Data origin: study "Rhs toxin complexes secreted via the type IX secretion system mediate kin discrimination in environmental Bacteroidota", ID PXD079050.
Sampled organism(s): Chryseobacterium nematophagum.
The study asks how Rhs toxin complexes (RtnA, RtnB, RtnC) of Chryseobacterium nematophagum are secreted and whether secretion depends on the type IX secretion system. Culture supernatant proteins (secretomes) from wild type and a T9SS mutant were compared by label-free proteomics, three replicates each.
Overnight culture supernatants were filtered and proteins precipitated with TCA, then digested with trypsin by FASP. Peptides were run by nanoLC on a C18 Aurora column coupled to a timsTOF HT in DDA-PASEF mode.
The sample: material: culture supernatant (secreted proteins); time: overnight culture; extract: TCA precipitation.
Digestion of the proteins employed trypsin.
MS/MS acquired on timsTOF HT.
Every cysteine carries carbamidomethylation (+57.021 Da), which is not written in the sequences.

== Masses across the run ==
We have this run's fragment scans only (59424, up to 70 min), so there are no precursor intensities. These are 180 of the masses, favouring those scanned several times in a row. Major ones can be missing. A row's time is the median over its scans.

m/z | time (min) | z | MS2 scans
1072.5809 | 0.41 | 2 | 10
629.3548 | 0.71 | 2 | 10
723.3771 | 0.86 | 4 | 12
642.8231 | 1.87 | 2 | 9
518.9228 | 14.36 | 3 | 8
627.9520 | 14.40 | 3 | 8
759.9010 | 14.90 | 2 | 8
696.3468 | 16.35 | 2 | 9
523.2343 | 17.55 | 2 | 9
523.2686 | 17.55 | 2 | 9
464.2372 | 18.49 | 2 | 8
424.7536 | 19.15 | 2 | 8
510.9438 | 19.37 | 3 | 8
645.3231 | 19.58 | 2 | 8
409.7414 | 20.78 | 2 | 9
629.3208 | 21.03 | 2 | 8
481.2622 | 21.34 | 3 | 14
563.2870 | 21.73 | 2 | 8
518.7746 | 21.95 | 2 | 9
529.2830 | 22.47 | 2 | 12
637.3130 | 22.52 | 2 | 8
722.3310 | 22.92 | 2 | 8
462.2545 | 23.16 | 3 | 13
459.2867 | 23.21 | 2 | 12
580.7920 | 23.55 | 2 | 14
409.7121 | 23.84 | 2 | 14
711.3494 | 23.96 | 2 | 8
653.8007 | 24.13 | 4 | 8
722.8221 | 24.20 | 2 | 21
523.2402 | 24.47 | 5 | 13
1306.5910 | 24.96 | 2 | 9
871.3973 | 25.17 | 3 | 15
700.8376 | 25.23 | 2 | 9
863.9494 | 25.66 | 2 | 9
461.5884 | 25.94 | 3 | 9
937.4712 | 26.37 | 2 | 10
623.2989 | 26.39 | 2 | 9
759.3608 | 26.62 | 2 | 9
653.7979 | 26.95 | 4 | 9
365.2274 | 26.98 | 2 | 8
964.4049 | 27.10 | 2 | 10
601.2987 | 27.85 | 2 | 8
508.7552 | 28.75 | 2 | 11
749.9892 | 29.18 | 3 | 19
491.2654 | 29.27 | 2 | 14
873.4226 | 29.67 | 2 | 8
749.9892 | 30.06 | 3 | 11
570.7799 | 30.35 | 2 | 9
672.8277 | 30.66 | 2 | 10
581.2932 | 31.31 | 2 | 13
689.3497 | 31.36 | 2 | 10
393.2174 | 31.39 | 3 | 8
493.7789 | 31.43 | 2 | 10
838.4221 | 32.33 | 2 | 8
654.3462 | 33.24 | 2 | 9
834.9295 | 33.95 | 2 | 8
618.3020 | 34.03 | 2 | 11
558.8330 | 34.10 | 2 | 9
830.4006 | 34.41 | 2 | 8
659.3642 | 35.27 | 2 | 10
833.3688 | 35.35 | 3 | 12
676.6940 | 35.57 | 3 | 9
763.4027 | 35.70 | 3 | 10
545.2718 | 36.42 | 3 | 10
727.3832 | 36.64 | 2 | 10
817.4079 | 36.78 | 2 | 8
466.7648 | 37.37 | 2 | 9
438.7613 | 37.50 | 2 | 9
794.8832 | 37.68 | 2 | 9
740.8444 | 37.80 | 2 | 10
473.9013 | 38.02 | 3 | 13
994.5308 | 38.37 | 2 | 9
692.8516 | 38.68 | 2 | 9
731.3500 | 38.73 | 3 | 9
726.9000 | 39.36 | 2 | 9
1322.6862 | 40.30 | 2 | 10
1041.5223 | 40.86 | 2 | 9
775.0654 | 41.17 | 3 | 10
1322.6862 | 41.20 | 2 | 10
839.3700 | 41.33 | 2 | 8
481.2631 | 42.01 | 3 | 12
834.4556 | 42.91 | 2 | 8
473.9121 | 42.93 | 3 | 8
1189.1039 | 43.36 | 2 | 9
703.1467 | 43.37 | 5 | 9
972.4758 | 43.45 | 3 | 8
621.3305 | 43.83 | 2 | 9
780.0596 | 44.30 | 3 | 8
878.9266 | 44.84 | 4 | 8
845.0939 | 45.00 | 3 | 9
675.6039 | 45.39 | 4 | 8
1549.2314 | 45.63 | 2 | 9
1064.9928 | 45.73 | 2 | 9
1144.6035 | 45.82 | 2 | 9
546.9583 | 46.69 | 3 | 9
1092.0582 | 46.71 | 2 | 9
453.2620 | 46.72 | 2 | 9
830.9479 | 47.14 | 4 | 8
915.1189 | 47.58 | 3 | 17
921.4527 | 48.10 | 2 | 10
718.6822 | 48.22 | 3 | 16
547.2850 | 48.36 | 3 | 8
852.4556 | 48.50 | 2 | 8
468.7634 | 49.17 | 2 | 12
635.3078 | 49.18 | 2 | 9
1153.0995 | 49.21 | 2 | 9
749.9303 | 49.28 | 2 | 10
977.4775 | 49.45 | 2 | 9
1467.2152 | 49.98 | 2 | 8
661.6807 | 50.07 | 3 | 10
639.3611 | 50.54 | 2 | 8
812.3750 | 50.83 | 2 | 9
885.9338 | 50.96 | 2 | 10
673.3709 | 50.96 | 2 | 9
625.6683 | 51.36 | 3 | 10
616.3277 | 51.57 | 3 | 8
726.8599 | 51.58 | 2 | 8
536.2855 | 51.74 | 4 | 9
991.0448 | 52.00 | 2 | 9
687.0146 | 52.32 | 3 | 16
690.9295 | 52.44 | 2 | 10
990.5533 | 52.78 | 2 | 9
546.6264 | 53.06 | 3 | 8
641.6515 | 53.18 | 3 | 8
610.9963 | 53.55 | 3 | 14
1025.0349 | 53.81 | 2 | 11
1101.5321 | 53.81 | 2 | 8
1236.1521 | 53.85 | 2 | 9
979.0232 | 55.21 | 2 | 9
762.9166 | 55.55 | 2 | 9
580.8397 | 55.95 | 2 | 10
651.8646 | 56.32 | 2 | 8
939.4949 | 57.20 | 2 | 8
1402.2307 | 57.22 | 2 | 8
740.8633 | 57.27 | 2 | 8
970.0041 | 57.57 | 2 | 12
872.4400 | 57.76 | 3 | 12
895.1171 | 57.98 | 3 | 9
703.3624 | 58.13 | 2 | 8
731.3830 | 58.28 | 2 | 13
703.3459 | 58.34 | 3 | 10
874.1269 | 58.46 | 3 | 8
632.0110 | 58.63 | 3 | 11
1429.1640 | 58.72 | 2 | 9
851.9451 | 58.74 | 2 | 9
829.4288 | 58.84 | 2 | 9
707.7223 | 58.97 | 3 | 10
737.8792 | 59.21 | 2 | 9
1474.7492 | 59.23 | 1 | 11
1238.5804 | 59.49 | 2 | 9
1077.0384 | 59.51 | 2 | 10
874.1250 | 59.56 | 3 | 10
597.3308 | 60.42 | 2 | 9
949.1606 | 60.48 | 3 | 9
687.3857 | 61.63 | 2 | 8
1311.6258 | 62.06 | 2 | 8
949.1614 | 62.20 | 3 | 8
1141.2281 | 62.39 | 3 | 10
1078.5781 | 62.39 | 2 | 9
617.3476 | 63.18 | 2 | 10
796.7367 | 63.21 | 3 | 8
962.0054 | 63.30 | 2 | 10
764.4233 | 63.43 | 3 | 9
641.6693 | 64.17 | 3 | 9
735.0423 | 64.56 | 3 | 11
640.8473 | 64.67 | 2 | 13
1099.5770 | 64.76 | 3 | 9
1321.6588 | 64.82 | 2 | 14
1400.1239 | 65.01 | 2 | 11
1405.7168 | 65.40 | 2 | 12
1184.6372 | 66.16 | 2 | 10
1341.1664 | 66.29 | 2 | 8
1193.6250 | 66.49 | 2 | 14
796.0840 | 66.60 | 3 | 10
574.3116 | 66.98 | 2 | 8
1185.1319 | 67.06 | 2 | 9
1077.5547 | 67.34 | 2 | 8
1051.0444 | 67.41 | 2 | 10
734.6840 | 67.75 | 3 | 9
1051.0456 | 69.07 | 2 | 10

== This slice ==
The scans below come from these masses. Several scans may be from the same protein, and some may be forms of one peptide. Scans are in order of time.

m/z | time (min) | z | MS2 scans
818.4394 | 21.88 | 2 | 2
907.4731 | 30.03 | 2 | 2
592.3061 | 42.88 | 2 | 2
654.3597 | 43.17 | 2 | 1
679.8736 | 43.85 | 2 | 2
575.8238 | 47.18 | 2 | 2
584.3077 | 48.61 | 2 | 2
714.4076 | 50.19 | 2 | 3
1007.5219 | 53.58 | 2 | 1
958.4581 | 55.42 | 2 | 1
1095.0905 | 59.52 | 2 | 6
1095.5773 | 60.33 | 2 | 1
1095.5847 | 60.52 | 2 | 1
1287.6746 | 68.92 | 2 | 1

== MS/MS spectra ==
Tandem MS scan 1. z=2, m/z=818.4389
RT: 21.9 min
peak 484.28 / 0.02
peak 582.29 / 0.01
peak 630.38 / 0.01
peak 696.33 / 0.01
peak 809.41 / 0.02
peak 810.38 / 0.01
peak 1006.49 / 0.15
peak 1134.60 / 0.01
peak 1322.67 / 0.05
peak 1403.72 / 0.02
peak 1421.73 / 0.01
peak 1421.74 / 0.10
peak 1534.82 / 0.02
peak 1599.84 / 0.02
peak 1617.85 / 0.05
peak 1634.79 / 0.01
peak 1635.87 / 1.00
Hits:
* TIVSTKPVNNSQYGK - 99%
Protein: LysM peptidoglycan-binding domain-containing protein (D1632_03620, A0A3M7LFW1)
Interpreted peaks: {"b5-H2O": 484.28, "y5": 582.29, "b6": 630.38, "y6": 696.33, "y7": 810.38, "y9": 1006.49, "y10": 1134.60, "y12": 1322.67, "y13-H2O": 1403.72, "y13": 1421.74, "y14": 1534.82, "precursor": 1635.87}

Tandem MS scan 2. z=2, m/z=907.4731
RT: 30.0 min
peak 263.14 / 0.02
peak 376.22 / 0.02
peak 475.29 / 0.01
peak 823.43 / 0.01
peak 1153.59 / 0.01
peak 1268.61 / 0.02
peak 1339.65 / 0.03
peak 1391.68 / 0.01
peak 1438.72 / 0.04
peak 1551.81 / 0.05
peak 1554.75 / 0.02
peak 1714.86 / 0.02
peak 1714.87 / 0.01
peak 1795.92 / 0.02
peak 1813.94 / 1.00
Hits:
* VYIVADSDKTNANYIK - 99%
Protein: LysM peptidoglycan-binding domain-containing protein (D1632_03620, A0A3M7LFW1)
Interpreted peaks: {"b2": 263.14, "b3": 376.22, "b4": 475.29, "y7": 823.43, "y10": 1153.59, "y11": 1268.61, "y12": 1339.65, "b13": 1391.68, "y13": 1438.72, "y14": 1551.81, "b14": 1554.75, "y15": 1714.86, "precursor": 1813.94}

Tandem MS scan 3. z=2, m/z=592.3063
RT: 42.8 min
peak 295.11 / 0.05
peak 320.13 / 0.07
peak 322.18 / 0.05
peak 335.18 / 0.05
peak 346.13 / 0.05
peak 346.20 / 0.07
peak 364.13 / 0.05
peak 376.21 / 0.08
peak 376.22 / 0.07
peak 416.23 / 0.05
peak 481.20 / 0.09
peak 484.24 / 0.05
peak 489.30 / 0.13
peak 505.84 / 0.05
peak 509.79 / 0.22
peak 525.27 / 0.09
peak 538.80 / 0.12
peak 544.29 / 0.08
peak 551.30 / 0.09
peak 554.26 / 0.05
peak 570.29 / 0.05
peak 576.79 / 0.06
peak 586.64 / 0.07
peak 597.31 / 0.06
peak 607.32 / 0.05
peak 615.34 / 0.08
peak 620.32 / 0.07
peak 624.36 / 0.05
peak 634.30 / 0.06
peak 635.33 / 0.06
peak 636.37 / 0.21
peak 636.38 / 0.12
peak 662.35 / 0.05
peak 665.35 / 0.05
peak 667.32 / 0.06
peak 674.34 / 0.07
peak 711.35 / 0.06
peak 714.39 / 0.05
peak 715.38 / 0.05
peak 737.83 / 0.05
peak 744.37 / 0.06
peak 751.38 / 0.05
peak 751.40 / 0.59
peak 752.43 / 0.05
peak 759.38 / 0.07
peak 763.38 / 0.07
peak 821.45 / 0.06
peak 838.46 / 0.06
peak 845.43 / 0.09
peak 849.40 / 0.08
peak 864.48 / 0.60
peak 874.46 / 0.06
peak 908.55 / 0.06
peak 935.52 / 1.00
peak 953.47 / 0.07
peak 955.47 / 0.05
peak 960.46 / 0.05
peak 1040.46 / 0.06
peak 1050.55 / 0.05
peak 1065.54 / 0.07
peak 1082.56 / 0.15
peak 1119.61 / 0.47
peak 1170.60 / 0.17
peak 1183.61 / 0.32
Hits:
* TM(ox)ALDFLTGAK - 99%
Protein: LysM peptidoglycan-binding domain-containing protein (D1632_03620, A0A3M7LFW1)
Interpreted peaks: {"b3": 320.13, "y4": 376.22, "b5-CH4SO": 484.24, "y5": 489.30, "y6": 636.37, "y7": 751.40, "y8": 864.48, "y9": 935.52, "y10-NH3": 1065.54, "y10": 1082.56}

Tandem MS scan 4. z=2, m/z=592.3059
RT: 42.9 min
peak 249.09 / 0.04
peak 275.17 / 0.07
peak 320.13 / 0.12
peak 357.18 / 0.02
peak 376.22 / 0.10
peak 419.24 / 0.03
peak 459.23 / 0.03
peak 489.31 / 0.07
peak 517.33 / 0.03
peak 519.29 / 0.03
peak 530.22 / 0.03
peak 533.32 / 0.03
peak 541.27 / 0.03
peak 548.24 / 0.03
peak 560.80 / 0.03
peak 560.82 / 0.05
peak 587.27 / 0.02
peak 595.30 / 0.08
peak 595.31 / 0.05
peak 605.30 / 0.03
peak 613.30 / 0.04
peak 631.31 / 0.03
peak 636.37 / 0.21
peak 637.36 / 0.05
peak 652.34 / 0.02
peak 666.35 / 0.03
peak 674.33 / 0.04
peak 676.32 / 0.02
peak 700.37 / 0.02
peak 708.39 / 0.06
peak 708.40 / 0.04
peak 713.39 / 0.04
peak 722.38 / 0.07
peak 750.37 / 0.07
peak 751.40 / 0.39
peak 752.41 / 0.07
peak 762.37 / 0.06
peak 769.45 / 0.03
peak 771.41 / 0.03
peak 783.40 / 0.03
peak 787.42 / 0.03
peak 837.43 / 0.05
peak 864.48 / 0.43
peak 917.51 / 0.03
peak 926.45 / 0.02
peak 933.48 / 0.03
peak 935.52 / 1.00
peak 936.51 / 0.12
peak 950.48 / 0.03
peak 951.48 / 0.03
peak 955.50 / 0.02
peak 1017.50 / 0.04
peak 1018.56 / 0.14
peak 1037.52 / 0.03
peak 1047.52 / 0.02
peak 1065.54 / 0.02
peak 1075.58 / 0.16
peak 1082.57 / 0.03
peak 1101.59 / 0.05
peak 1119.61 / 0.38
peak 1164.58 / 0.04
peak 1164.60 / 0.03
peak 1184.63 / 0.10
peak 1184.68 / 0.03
The same precursor as scan 3 and at about the same time. Shared peaks include scan 3's b3, y4, y5, y6, y7, y8, y9 and y10.
Hits:
* TM(ox)ALDFLTGAK - 99%
Protein: LysM peptidoglycan-binding domain-containing protein (D1632_03620, A0A3M7LFW1)
Interpreted peaks: {"b2": 249.09, "y3": 275.17, "b3": 320.13, "y4": 376.22, "y5": 489.31, "b5-H2O": 530.22, "b5": 548.24, "b6-CH4SO": 631.31, "y6": 636.37, "y7": 751.40, "y8": 864.48, "y9-H2O": 917.51, "y9": 935.52, "y10-CH4SO": 1018.56, "y10-NH3": 1065.54, "y10": 1082.57}

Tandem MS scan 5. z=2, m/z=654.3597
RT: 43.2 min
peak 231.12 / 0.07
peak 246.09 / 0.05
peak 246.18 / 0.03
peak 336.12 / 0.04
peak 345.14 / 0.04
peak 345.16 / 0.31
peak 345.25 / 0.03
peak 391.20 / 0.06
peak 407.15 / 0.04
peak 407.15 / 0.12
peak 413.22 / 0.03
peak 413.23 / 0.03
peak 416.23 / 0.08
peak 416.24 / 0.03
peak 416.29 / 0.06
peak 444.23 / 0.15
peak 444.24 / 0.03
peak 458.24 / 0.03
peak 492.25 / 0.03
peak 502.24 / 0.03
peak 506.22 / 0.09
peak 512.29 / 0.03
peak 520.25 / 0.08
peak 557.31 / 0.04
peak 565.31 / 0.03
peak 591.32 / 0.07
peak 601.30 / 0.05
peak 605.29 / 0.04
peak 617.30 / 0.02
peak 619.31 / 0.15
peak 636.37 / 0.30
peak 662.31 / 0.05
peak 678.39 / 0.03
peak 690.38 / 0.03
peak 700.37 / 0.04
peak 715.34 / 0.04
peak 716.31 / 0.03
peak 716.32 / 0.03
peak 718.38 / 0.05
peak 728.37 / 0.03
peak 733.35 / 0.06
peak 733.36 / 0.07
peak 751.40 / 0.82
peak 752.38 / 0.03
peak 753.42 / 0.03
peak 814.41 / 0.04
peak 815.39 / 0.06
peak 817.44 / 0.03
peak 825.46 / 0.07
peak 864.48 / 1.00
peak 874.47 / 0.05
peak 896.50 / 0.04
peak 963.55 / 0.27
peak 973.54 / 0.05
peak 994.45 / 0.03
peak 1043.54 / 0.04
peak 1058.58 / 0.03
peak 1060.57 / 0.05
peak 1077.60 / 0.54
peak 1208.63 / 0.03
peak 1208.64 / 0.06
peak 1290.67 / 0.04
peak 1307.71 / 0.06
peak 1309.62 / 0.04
Hits:
* VMNVLDGYAVVK - 99%
Protein: 3-deoxy-D-manno-octulosonate 8-phosphate phosphatase (D1632_02070, A0A3M7LGS4)
Interpreted peaks: {"b2": 231.12, "MN internal": 246.09, "y2": 246.18, "DGY internal": 336.12, "b3": 345.16, "y3": 345.25, "DGYA internal": 407.15, "a4": 416.23, "y4": 416.29, "b4": 444.23, "MNVL internal": 458.24, "b5": 557.31, "y6": 636.37, "y7": 751.40, "y8": 864.48, "y9": 963.55, "y10-NH3": 1060.57, "y10": 1077.60, "y11": 1208.63, "precursor": 1307.71}

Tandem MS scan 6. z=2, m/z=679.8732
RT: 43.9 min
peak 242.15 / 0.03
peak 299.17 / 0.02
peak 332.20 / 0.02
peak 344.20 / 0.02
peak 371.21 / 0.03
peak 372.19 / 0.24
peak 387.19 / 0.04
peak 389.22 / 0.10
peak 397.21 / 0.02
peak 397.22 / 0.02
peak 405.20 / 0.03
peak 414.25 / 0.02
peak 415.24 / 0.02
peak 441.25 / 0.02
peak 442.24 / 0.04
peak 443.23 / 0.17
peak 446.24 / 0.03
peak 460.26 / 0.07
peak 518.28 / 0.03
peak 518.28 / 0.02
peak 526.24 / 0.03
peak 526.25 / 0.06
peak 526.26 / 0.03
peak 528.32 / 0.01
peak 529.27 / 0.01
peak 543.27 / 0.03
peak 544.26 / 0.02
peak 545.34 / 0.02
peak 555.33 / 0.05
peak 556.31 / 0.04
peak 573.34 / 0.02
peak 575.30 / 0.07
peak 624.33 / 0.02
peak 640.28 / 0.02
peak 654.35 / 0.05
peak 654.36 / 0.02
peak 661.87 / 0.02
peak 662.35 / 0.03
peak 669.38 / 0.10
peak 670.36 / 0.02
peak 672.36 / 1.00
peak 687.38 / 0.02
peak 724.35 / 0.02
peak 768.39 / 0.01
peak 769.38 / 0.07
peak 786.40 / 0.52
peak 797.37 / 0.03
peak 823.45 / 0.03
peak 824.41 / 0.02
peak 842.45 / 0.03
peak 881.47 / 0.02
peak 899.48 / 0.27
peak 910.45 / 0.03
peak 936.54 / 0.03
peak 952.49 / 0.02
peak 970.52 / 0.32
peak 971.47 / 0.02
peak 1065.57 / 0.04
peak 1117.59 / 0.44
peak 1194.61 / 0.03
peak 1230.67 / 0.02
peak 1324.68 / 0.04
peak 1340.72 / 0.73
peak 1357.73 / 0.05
Hits:
* QLFALNPGLEEK - 99%
Protein: LysM peptidoglycan-binding domain-containing protein (D1632_03620, A0A3M7LFW1)
Interpreted peaks: {"b2": 242.15, "LFA internal": 332.20, "b3-H2O": 371.21, "b3-NH3": 372.19, "y3-H2O": 387.19, "b3": 389.22, "PGLE internal": 397.21, "y3": 405.20, "b4-H2O": 442.24, "b4-NH3": 443.23, "FALN internal": 446.24, "b4": 460.26, "y4": 518.28, "PGLEE internal": 526.25, "a5": 545.34, "b5-H2O": 555.33, "b5-NH3": 556.31, "b5": 573.34, "y5": 575.30, "y6-H2O": 654.35, "b6-H2O": 669.38, "b6-NH3": 670.36, "y6": 672.36, "b6": 687.38, "y7-H2O": 768.39, "y7-NH3": 769.38, "y7": 786.40, "b8-H2O": 823.45, "y8-H2O": 881.47, "y8": 899.48, "b9-H2O": 936.54, "y9": 970.52, "b10-H2O": 1065.57, "y10": 1117.59, "b11-H2O": 1194.61, "y11": 1230.67}

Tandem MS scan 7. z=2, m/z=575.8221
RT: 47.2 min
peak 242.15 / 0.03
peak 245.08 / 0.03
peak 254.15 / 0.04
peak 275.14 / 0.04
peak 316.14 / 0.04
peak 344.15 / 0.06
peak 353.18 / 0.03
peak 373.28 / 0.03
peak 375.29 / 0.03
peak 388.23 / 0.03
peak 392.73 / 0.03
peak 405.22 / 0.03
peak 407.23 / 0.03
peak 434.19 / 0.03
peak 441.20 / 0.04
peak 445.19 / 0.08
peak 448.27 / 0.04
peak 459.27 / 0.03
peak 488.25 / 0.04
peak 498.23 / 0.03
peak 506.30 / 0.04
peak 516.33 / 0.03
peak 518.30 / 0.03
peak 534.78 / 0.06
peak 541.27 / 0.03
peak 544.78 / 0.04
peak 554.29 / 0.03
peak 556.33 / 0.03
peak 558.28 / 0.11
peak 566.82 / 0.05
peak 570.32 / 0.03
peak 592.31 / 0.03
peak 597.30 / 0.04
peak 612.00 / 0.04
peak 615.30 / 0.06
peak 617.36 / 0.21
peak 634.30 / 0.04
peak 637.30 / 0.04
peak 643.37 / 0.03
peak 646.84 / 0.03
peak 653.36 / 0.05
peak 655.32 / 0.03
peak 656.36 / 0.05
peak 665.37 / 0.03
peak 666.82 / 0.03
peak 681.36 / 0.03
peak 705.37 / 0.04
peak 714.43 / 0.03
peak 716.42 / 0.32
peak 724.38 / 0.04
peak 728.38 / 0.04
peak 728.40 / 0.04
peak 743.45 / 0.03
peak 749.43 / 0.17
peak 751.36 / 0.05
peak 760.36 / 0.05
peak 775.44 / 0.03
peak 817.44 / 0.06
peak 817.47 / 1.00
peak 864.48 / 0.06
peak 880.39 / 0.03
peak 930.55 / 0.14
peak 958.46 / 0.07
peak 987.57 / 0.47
Hits:
* YGITVDELLK - 99%
Protein: LysM peptidoglycan-binding domain-containing protein (D1632_03620, A0A3M7LFW1)
Interpreted peaks: {"DE internal": 245.08, "VDE internal": 344.15, "y3": 373.28, "TVDE internal": 445.19, "precursor-H2O++": 566.82, "y6": 716.42, "y7": 817.47, "y8": 930.55, "y9": 987.57}

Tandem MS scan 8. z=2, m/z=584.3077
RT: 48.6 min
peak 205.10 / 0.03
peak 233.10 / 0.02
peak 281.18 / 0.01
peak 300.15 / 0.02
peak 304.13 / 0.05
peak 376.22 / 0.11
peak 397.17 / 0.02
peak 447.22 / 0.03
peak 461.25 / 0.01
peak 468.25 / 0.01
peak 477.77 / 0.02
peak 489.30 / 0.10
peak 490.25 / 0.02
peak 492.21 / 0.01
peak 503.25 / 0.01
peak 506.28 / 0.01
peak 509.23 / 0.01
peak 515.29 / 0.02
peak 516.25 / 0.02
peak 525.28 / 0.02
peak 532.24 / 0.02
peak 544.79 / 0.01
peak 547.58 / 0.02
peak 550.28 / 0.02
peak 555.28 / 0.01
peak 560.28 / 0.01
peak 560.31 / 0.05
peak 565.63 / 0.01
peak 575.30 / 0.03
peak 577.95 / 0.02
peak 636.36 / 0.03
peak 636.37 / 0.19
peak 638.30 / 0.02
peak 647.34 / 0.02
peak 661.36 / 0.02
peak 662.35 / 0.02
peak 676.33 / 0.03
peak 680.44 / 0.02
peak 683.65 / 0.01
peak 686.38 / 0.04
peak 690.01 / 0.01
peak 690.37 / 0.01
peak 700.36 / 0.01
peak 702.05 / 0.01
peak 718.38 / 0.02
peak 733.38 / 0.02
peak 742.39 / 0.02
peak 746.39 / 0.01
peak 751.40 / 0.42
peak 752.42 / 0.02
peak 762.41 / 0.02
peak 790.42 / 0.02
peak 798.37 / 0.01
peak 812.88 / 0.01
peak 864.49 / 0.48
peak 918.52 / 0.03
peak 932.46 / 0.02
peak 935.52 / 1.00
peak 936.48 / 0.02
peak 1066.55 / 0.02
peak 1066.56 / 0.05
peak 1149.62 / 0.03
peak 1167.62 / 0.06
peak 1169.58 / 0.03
Compared with scan 4, this peptide measures about 16.00 Da lighter. Shared peaks include that scan's y4, y5, y6, y7, y8 and y9. Shifted by that mass: scan 4's b2 to 233.10, b3 to 304.13, b5 to 532.24, y10 to 1066.56.
Hits:
* TMALDFLTGAK - 99%
Protein: LysM peptidoglycan-binding domain-containing protein (D1632_03620, A0A3M7LFW1)
Interpreted peaks: {"a2": 205.10, "b2": 233.10, "ALD internal": 300.15, "b3": 304.13, "y4": 376.22, "ALDF internal": 447.22, "y5": 489.30, "y10-NH3++": 525.28, "b5": 532.24, "precursor-H2O++": 575.30, "y6": 636.37, "y7-H2O": 733.38, "y7": 751.40, "y8": 864.49, "b9-H2O": 932.46, "y9": 935.52, "y10": 1066.56}

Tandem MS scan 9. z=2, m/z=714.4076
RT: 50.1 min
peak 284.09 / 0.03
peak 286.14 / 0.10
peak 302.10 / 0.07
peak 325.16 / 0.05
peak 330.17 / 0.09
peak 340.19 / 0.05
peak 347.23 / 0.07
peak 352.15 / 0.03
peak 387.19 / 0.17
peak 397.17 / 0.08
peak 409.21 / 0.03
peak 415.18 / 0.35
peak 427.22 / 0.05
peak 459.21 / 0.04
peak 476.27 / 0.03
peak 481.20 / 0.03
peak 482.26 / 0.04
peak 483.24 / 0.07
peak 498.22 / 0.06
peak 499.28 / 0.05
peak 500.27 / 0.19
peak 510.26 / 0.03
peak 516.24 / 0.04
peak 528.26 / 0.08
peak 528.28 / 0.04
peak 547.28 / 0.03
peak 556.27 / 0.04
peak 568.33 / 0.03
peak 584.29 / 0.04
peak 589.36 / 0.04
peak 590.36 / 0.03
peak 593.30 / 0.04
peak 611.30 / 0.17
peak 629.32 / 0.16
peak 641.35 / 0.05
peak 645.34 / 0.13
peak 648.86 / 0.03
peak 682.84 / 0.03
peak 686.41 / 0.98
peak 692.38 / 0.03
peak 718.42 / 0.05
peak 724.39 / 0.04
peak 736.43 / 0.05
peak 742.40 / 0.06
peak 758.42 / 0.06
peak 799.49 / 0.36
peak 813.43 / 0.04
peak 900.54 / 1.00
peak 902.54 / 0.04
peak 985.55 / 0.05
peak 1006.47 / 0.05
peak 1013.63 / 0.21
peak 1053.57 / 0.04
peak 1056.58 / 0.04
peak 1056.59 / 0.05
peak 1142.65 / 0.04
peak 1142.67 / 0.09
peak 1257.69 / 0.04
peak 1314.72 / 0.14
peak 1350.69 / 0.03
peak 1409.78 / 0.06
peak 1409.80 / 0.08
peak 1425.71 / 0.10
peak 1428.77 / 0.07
Hits:
* IGDEITLPLESIK - 99%
Protein: LysM peptidoglycan-binding domain-containing protein (D1632_03620, A0A3M7LFW1)
Interpreted peaks: {"GDE-H2O internal": 284.09, "b3": 286.14, "GDE internal": 302.10, "LES internal": 330.17, "PLE internal": 340.19, "y3": 347.23, "a4": 387.19, "b4-H2O": 397.17, "b4": 415.18, "PLES internal": 427.22, "DEIT internal": 459.21, "y4": 476.27, "a5": 500.27, "b5-H2O": 510.26, "b5": 528.26, "y5": 589.36, "b6-H2O": 611.30, "b6": 629.32, "y12-H2O++": 648.86, "y6": 686.41, "b7-H2O": 724.39, "b7": 742.40, "y7": 799.49, "y8": 900.54, "y9": 1013.63, "y10": 1142.67, "y11": 1257.69, "y12": 1314.72}

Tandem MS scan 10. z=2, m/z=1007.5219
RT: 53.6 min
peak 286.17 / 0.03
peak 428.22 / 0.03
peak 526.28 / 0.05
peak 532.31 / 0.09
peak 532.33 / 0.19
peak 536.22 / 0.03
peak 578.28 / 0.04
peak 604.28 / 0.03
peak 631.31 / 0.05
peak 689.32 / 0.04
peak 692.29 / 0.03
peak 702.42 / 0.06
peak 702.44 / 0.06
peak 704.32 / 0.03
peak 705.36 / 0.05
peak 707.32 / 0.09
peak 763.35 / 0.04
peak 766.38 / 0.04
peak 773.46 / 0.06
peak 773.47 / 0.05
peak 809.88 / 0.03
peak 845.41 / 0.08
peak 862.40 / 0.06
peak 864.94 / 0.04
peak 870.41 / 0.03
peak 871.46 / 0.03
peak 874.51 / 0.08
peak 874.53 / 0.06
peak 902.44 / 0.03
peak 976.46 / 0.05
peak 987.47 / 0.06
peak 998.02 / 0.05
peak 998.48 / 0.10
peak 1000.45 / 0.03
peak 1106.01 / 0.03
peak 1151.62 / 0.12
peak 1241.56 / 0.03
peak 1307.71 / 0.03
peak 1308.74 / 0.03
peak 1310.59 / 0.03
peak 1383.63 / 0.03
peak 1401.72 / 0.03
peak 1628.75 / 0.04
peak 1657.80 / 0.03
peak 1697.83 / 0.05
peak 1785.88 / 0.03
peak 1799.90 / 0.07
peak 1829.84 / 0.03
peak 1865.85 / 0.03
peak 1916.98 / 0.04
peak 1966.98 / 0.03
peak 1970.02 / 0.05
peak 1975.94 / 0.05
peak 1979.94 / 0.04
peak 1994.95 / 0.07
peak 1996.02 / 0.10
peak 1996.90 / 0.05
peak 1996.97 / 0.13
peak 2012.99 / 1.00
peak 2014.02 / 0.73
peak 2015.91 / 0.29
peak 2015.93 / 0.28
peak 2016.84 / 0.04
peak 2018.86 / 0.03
Hits:
* TIAYEEGVNYTAGLPFIR - 99%
Protein: 4-hydroxythreonine-4-phosphate dehydrogenase PdxA (pdxA, A0A3M7L600)
Interpreted peaks: {"b3": 286.17, "y4": 532.33, "b5": 578.28, "b6-H2O": 689.32, "y6": 702.42, "b6": 707.32, "y7": 773.46, "b8-H2O": 845.41, "y15++": 864.94, "y8": 874.51, "y10": 1151.62, "b11": 1241.56, "y12": 1307.71, "y16": 1799.90, "precursor": 2014.02}

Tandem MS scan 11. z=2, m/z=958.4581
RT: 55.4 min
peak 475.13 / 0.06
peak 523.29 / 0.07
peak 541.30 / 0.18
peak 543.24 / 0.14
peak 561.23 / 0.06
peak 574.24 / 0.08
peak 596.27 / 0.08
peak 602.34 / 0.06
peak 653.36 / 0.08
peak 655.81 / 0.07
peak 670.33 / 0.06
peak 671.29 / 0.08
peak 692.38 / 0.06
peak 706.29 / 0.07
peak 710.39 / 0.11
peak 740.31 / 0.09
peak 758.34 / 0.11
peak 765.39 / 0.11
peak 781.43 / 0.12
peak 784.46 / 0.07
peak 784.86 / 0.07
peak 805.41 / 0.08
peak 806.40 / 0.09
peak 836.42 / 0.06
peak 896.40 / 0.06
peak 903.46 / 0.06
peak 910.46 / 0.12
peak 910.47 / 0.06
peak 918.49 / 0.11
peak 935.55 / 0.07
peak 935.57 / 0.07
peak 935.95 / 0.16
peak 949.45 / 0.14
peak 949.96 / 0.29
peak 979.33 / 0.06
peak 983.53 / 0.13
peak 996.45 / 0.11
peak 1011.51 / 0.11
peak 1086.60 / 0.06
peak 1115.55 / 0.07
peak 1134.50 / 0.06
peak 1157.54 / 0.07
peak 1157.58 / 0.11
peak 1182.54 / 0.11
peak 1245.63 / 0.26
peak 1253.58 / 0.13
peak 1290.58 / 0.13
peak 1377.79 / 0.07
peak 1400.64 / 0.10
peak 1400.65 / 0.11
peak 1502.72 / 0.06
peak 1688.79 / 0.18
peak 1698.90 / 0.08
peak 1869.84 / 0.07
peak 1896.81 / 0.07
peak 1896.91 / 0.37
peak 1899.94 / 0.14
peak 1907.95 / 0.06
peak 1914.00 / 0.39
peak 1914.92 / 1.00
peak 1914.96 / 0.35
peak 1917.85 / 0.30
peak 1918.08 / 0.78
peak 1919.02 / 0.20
Hits:
* NIADEQSFTEAMFTAIK - 99%
Protein: 4-hydroxythreonine-4-phosphate dehydrogenase PdxA (pdxA, A0A3M7L600)
Interpreted peaks: {"b5": 543.24, "b6": 671.29, "y6-H2O": 692.38, "y6": 710.39, "b7-H2O": 740.31, "b7": 758.34, "y7": 781.43, "y8": 910.47, "precursor-H2O++": 949.45, "precursor-NH3++": 949.96, "y9": 1011.51, "y11": 1245.63, "y13": 1502.72, "y15": 1688.79}

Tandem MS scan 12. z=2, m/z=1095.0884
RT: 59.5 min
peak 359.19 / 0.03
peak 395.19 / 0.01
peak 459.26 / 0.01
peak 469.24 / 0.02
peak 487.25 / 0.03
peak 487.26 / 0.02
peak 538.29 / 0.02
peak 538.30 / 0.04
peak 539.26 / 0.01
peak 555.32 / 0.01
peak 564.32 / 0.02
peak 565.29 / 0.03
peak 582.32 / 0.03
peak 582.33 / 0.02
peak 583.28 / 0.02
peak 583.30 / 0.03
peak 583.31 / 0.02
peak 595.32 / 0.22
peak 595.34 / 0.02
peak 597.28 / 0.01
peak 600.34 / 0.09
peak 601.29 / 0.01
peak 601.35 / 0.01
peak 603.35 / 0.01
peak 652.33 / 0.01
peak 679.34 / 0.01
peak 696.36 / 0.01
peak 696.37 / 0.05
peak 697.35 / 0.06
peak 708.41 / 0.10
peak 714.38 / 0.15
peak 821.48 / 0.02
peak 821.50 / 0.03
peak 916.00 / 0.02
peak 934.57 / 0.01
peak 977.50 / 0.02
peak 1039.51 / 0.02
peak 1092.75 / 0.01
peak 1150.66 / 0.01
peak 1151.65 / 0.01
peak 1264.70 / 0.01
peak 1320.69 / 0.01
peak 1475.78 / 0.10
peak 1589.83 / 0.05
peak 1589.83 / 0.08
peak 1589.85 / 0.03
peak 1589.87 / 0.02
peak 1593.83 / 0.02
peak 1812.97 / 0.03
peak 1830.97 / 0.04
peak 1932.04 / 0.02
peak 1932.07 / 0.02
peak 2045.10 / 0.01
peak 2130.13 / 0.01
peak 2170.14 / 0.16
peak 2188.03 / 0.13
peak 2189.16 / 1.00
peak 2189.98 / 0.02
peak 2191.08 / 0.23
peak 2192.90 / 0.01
Hits:
* GSLTQINPNNTDLIIGPFFK - 99%
Protein: LysM peptidoglycan-binding domain-containing protein (D1632_03620, A0A3M7LFW1)
Interpreted peaks: {"b4": 359.19, "a5": 459.26, "b5-H2O": 469.24, "b5": 487.25, "y4": 538.30, "b6-H2O": 582.33, "b6-NH3": 583.31, "y5": 595.32, "b6": 600.34, "b7-H2O": 696.37, "b7-NH3": 697.35, "y6": 708.41, "b7": 714.38, "y7": 821.50, "y16++": 916.00, "y8": 934.57, "b10": 1039.51, "y10": 1150.66, "y11": 1264.70, "y13": 1475.78, "y14": 1589.83, "y16-H2O": 1812.97, "y16": 1830.97, "y17": 1932.04, "y18": 2045.10, "precursor": 2189.16}

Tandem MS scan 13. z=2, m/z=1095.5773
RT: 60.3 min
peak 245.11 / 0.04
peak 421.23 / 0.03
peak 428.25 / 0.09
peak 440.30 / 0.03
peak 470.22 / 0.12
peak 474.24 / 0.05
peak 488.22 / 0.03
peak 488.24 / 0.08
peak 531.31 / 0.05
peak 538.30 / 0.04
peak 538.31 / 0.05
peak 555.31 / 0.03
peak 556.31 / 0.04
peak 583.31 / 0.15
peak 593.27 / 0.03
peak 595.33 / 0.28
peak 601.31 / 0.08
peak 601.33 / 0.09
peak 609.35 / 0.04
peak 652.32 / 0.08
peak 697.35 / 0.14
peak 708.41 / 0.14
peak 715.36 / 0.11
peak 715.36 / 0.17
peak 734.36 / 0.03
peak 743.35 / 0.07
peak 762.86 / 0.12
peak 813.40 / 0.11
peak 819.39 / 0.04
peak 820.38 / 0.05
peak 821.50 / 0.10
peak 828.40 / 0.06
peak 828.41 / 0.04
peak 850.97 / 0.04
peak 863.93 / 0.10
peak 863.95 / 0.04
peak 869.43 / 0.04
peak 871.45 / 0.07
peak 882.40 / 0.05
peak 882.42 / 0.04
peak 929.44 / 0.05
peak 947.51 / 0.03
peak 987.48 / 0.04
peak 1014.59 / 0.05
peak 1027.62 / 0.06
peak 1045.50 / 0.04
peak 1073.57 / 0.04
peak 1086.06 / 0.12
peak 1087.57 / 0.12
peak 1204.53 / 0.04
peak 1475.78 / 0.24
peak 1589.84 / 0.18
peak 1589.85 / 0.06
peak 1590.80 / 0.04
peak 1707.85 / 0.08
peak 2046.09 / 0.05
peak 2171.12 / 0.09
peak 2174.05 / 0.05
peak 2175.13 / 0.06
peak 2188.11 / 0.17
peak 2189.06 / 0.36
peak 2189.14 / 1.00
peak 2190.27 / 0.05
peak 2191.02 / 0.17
Relative to scan 12, the neutral mass is about 0.98 Da heavier. The peaks in common include scan 12's y4, y5, y6, y7, y13 and y14. Shifted by that mass: scan 12's b6 to 601.31, b7 to 715.36, y18 to 2046.09.
Hits:
* GSLTQ(deam)INPNNTDLIIGPFFK - 85%
Protein: LysM peptidoglycan-binding domain-containing protein (D1632_03620, A0A3M7LFW1)
Interpreted peaks: {"b5-H2O": 470.22, "b5": 488.24, "y4": 538.31, "b6-H2O": 583.31, "y5": 595.33, "b6": 601.31, "b7-H2O": 697.35, "y6": 708.41, "b7": 715.36, "y7": 821.50, "y13": 1475.78, "y14": 1589.84, "y18": 2046.09}

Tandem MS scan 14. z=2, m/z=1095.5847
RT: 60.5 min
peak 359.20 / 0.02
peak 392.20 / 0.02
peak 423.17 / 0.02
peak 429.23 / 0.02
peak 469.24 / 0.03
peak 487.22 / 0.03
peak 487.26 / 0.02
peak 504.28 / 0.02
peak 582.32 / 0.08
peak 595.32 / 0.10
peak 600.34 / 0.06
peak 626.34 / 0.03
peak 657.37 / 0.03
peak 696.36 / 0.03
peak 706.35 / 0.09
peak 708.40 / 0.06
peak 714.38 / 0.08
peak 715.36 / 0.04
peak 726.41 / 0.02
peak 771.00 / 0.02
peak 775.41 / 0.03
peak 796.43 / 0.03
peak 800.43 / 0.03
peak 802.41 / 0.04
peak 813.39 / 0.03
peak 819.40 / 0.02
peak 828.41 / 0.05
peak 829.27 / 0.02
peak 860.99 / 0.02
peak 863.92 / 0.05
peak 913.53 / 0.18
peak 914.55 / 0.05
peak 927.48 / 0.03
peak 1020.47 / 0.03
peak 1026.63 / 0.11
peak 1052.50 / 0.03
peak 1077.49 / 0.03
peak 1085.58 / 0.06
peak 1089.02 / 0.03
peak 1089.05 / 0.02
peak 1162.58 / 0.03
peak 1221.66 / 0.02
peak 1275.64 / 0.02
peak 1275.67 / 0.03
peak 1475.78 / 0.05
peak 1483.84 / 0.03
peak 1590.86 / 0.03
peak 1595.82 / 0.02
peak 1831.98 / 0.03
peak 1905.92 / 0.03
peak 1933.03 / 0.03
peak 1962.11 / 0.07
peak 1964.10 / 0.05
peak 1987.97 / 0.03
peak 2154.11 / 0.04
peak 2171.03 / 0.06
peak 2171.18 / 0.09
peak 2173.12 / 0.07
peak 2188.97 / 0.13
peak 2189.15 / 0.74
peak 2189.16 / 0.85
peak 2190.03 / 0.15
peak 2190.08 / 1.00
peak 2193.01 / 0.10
Hits:
* GSLTQIN(deam)PNNTDLIIGPFFK - 30%
* GSLTQINPNNTDLIIGPFFK with an M+1 precursor - 20%
* GSLTQINPN(deam)NTDLIIGPFFK - 10%
* GSLTQINPNN(deam)TDLIIGPFFK - 5%
Protein: LysM peptidoglycan-binding domain-containing protein (D1632_03620, A0A3M7LFW1), if the peptide is right
Interpreted peaks (best match): {"b4": 359.20, "b5-H2O": 469.24, "b6-H2O": 582.32, "y5": 595.32, "b6": 600.34, "y6": 708.40, "b7": 715.36, "y13": 1475.78, "b15": 1595.82, "y16": 1831.98, "y17": 1933.03}

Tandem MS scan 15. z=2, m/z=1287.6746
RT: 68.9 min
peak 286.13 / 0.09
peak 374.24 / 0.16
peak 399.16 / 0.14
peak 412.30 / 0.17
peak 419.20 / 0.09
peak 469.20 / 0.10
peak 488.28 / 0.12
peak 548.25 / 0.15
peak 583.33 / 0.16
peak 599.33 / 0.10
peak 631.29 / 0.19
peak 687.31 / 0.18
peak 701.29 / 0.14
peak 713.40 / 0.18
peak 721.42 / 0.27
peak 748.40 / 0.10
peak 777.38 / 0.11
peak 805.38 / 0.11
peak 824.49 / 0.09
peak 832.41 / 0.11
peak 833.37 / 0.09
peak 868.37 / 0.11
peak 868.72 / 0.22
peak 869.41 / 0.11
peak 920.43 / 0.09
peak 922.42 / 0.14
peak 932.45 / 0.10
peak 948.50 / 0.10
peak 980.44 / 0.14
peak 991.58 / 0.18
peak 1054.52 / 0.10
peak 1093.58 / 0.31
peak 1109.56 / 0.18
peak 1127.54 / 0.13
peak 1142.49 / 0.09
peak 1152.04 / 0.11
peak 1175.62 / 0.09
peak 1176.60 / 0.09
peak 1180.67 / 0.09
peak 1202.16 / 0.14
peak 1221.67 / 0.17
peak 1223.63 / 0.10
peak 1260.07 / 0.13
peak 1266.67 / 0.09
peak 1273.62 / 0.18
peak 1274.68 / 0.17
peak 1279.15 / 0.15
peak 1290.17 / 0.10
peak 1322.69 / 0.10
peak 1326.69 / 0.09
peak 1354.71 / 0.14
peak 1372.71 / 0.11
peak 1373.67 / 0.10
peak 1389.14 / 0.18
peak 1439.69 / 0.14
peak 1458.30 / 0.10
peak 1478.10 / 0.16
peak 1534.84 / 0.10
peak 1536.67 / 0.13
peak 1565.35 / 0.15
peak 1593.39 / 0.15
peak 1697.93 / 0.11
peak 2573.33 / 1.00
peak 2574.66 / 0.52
Hits:
* VLADDYVTYTVLQGDTVFSIINK - 90%
Protein: LysM peptidoglycan-binding domain-containing protein (D1632_03620, A0A3M7LFW1)
Interpreted peaks: {"y3": 374.24, "y6": 721.42, "y10": 1093.58, "y11": 1221.67, "precursor-NH3++": 1279.15, "y14": 1534.84, "y15": 1697.93}

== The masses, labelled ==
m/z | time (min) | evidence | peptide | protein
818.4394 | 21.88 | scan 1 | TIVSTKPVNNSQYGK | LysM peptidoglycan-binding domain-containing protein (A0A3M7LFW1)
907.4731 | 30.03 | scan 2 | VYIVADSDKTNANYIK | LysM peptidoglycan-binding domain-containing protein (A0A3M7LFW1)
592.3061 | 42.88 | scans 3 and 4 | TM(ox)ALDFLTGAK | LysM peptidoglycan-binding domain-containing protein (A0A3M7LFW1)
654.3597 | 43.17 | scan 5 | VMNVLDGYAVVK | 3-deoxy-D-manno-octulosonate 8-phosphate phosphatase (A0A3M7LGS4)
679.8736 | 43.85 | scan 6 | QLFALNPGLEEK | LysM peptidoglycan-binding domain-containing protein (A0A3M7LFW1)
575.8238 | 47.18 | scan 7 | YGITVDELLK | LysM peptidoglycan-binding domain-containing protein (A0A3M7LFW1)
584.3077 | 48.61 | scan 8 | TMALDFLTGAK | LysM peptidoglycan-binding domain-containing protein (A0A3M7LFW1)
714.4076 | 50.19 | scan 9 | IGDEITLPLESIK | LysM peptidoglycan-binding domain-containing protein (A0A3M7LFW1)
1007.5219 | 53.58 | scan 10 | TIAYEEGVNYTAGLPFIR | pdxA
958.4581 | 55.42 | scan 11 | NIADEQSFTEAMFTAIK | pdxA
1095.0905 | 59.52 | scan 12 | GSLTQINPNNTDLIIGPFFK | LysM peptidoglycan-binding domain-containing protein (A0A3M7LFW1)
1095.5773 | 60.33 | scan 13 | GSLTQ(deam)INPNNTDLIIGPFFK | LysM peptidoglycan-binding domain-containing protein (A0A3M7LFW1)
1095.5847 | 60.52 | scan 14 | GSLTQIN(deam)PNNTDLIIGPFFK (only a guess) | LysM peptidoglycan-binding domain-containing protein (A0A3M7LFW1), if the peptide is right
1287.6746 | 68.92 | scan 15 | VLADDYVTYTVLQGDTVFSIINK | LysM peptidoglycan-binding domain-containing protein (A0A3M7LFW1)

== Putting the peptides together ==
- Scans 1, 2, 3, 4, 6, 7, 8, 9, 12, 13 and 15: 8 peptides of LysM peptidoglycan-binding domain-containing protein (D1632_03620, A0A3M7LFW1). These scans cover residues 26-35, 64-78, 114-126, 180-191, 238-260, 321-331, 359-378 and 438-453 of its 632 residues. Scan 14 may belong here too.
- Scans 10 and 11: 2 peptides of 4-hydroxythreonine-4-phosphate dehydrogenase PdxA (pdxA, A0A3M7L600). These scans cover residues 278-295 and 310-326 of its 363 residues.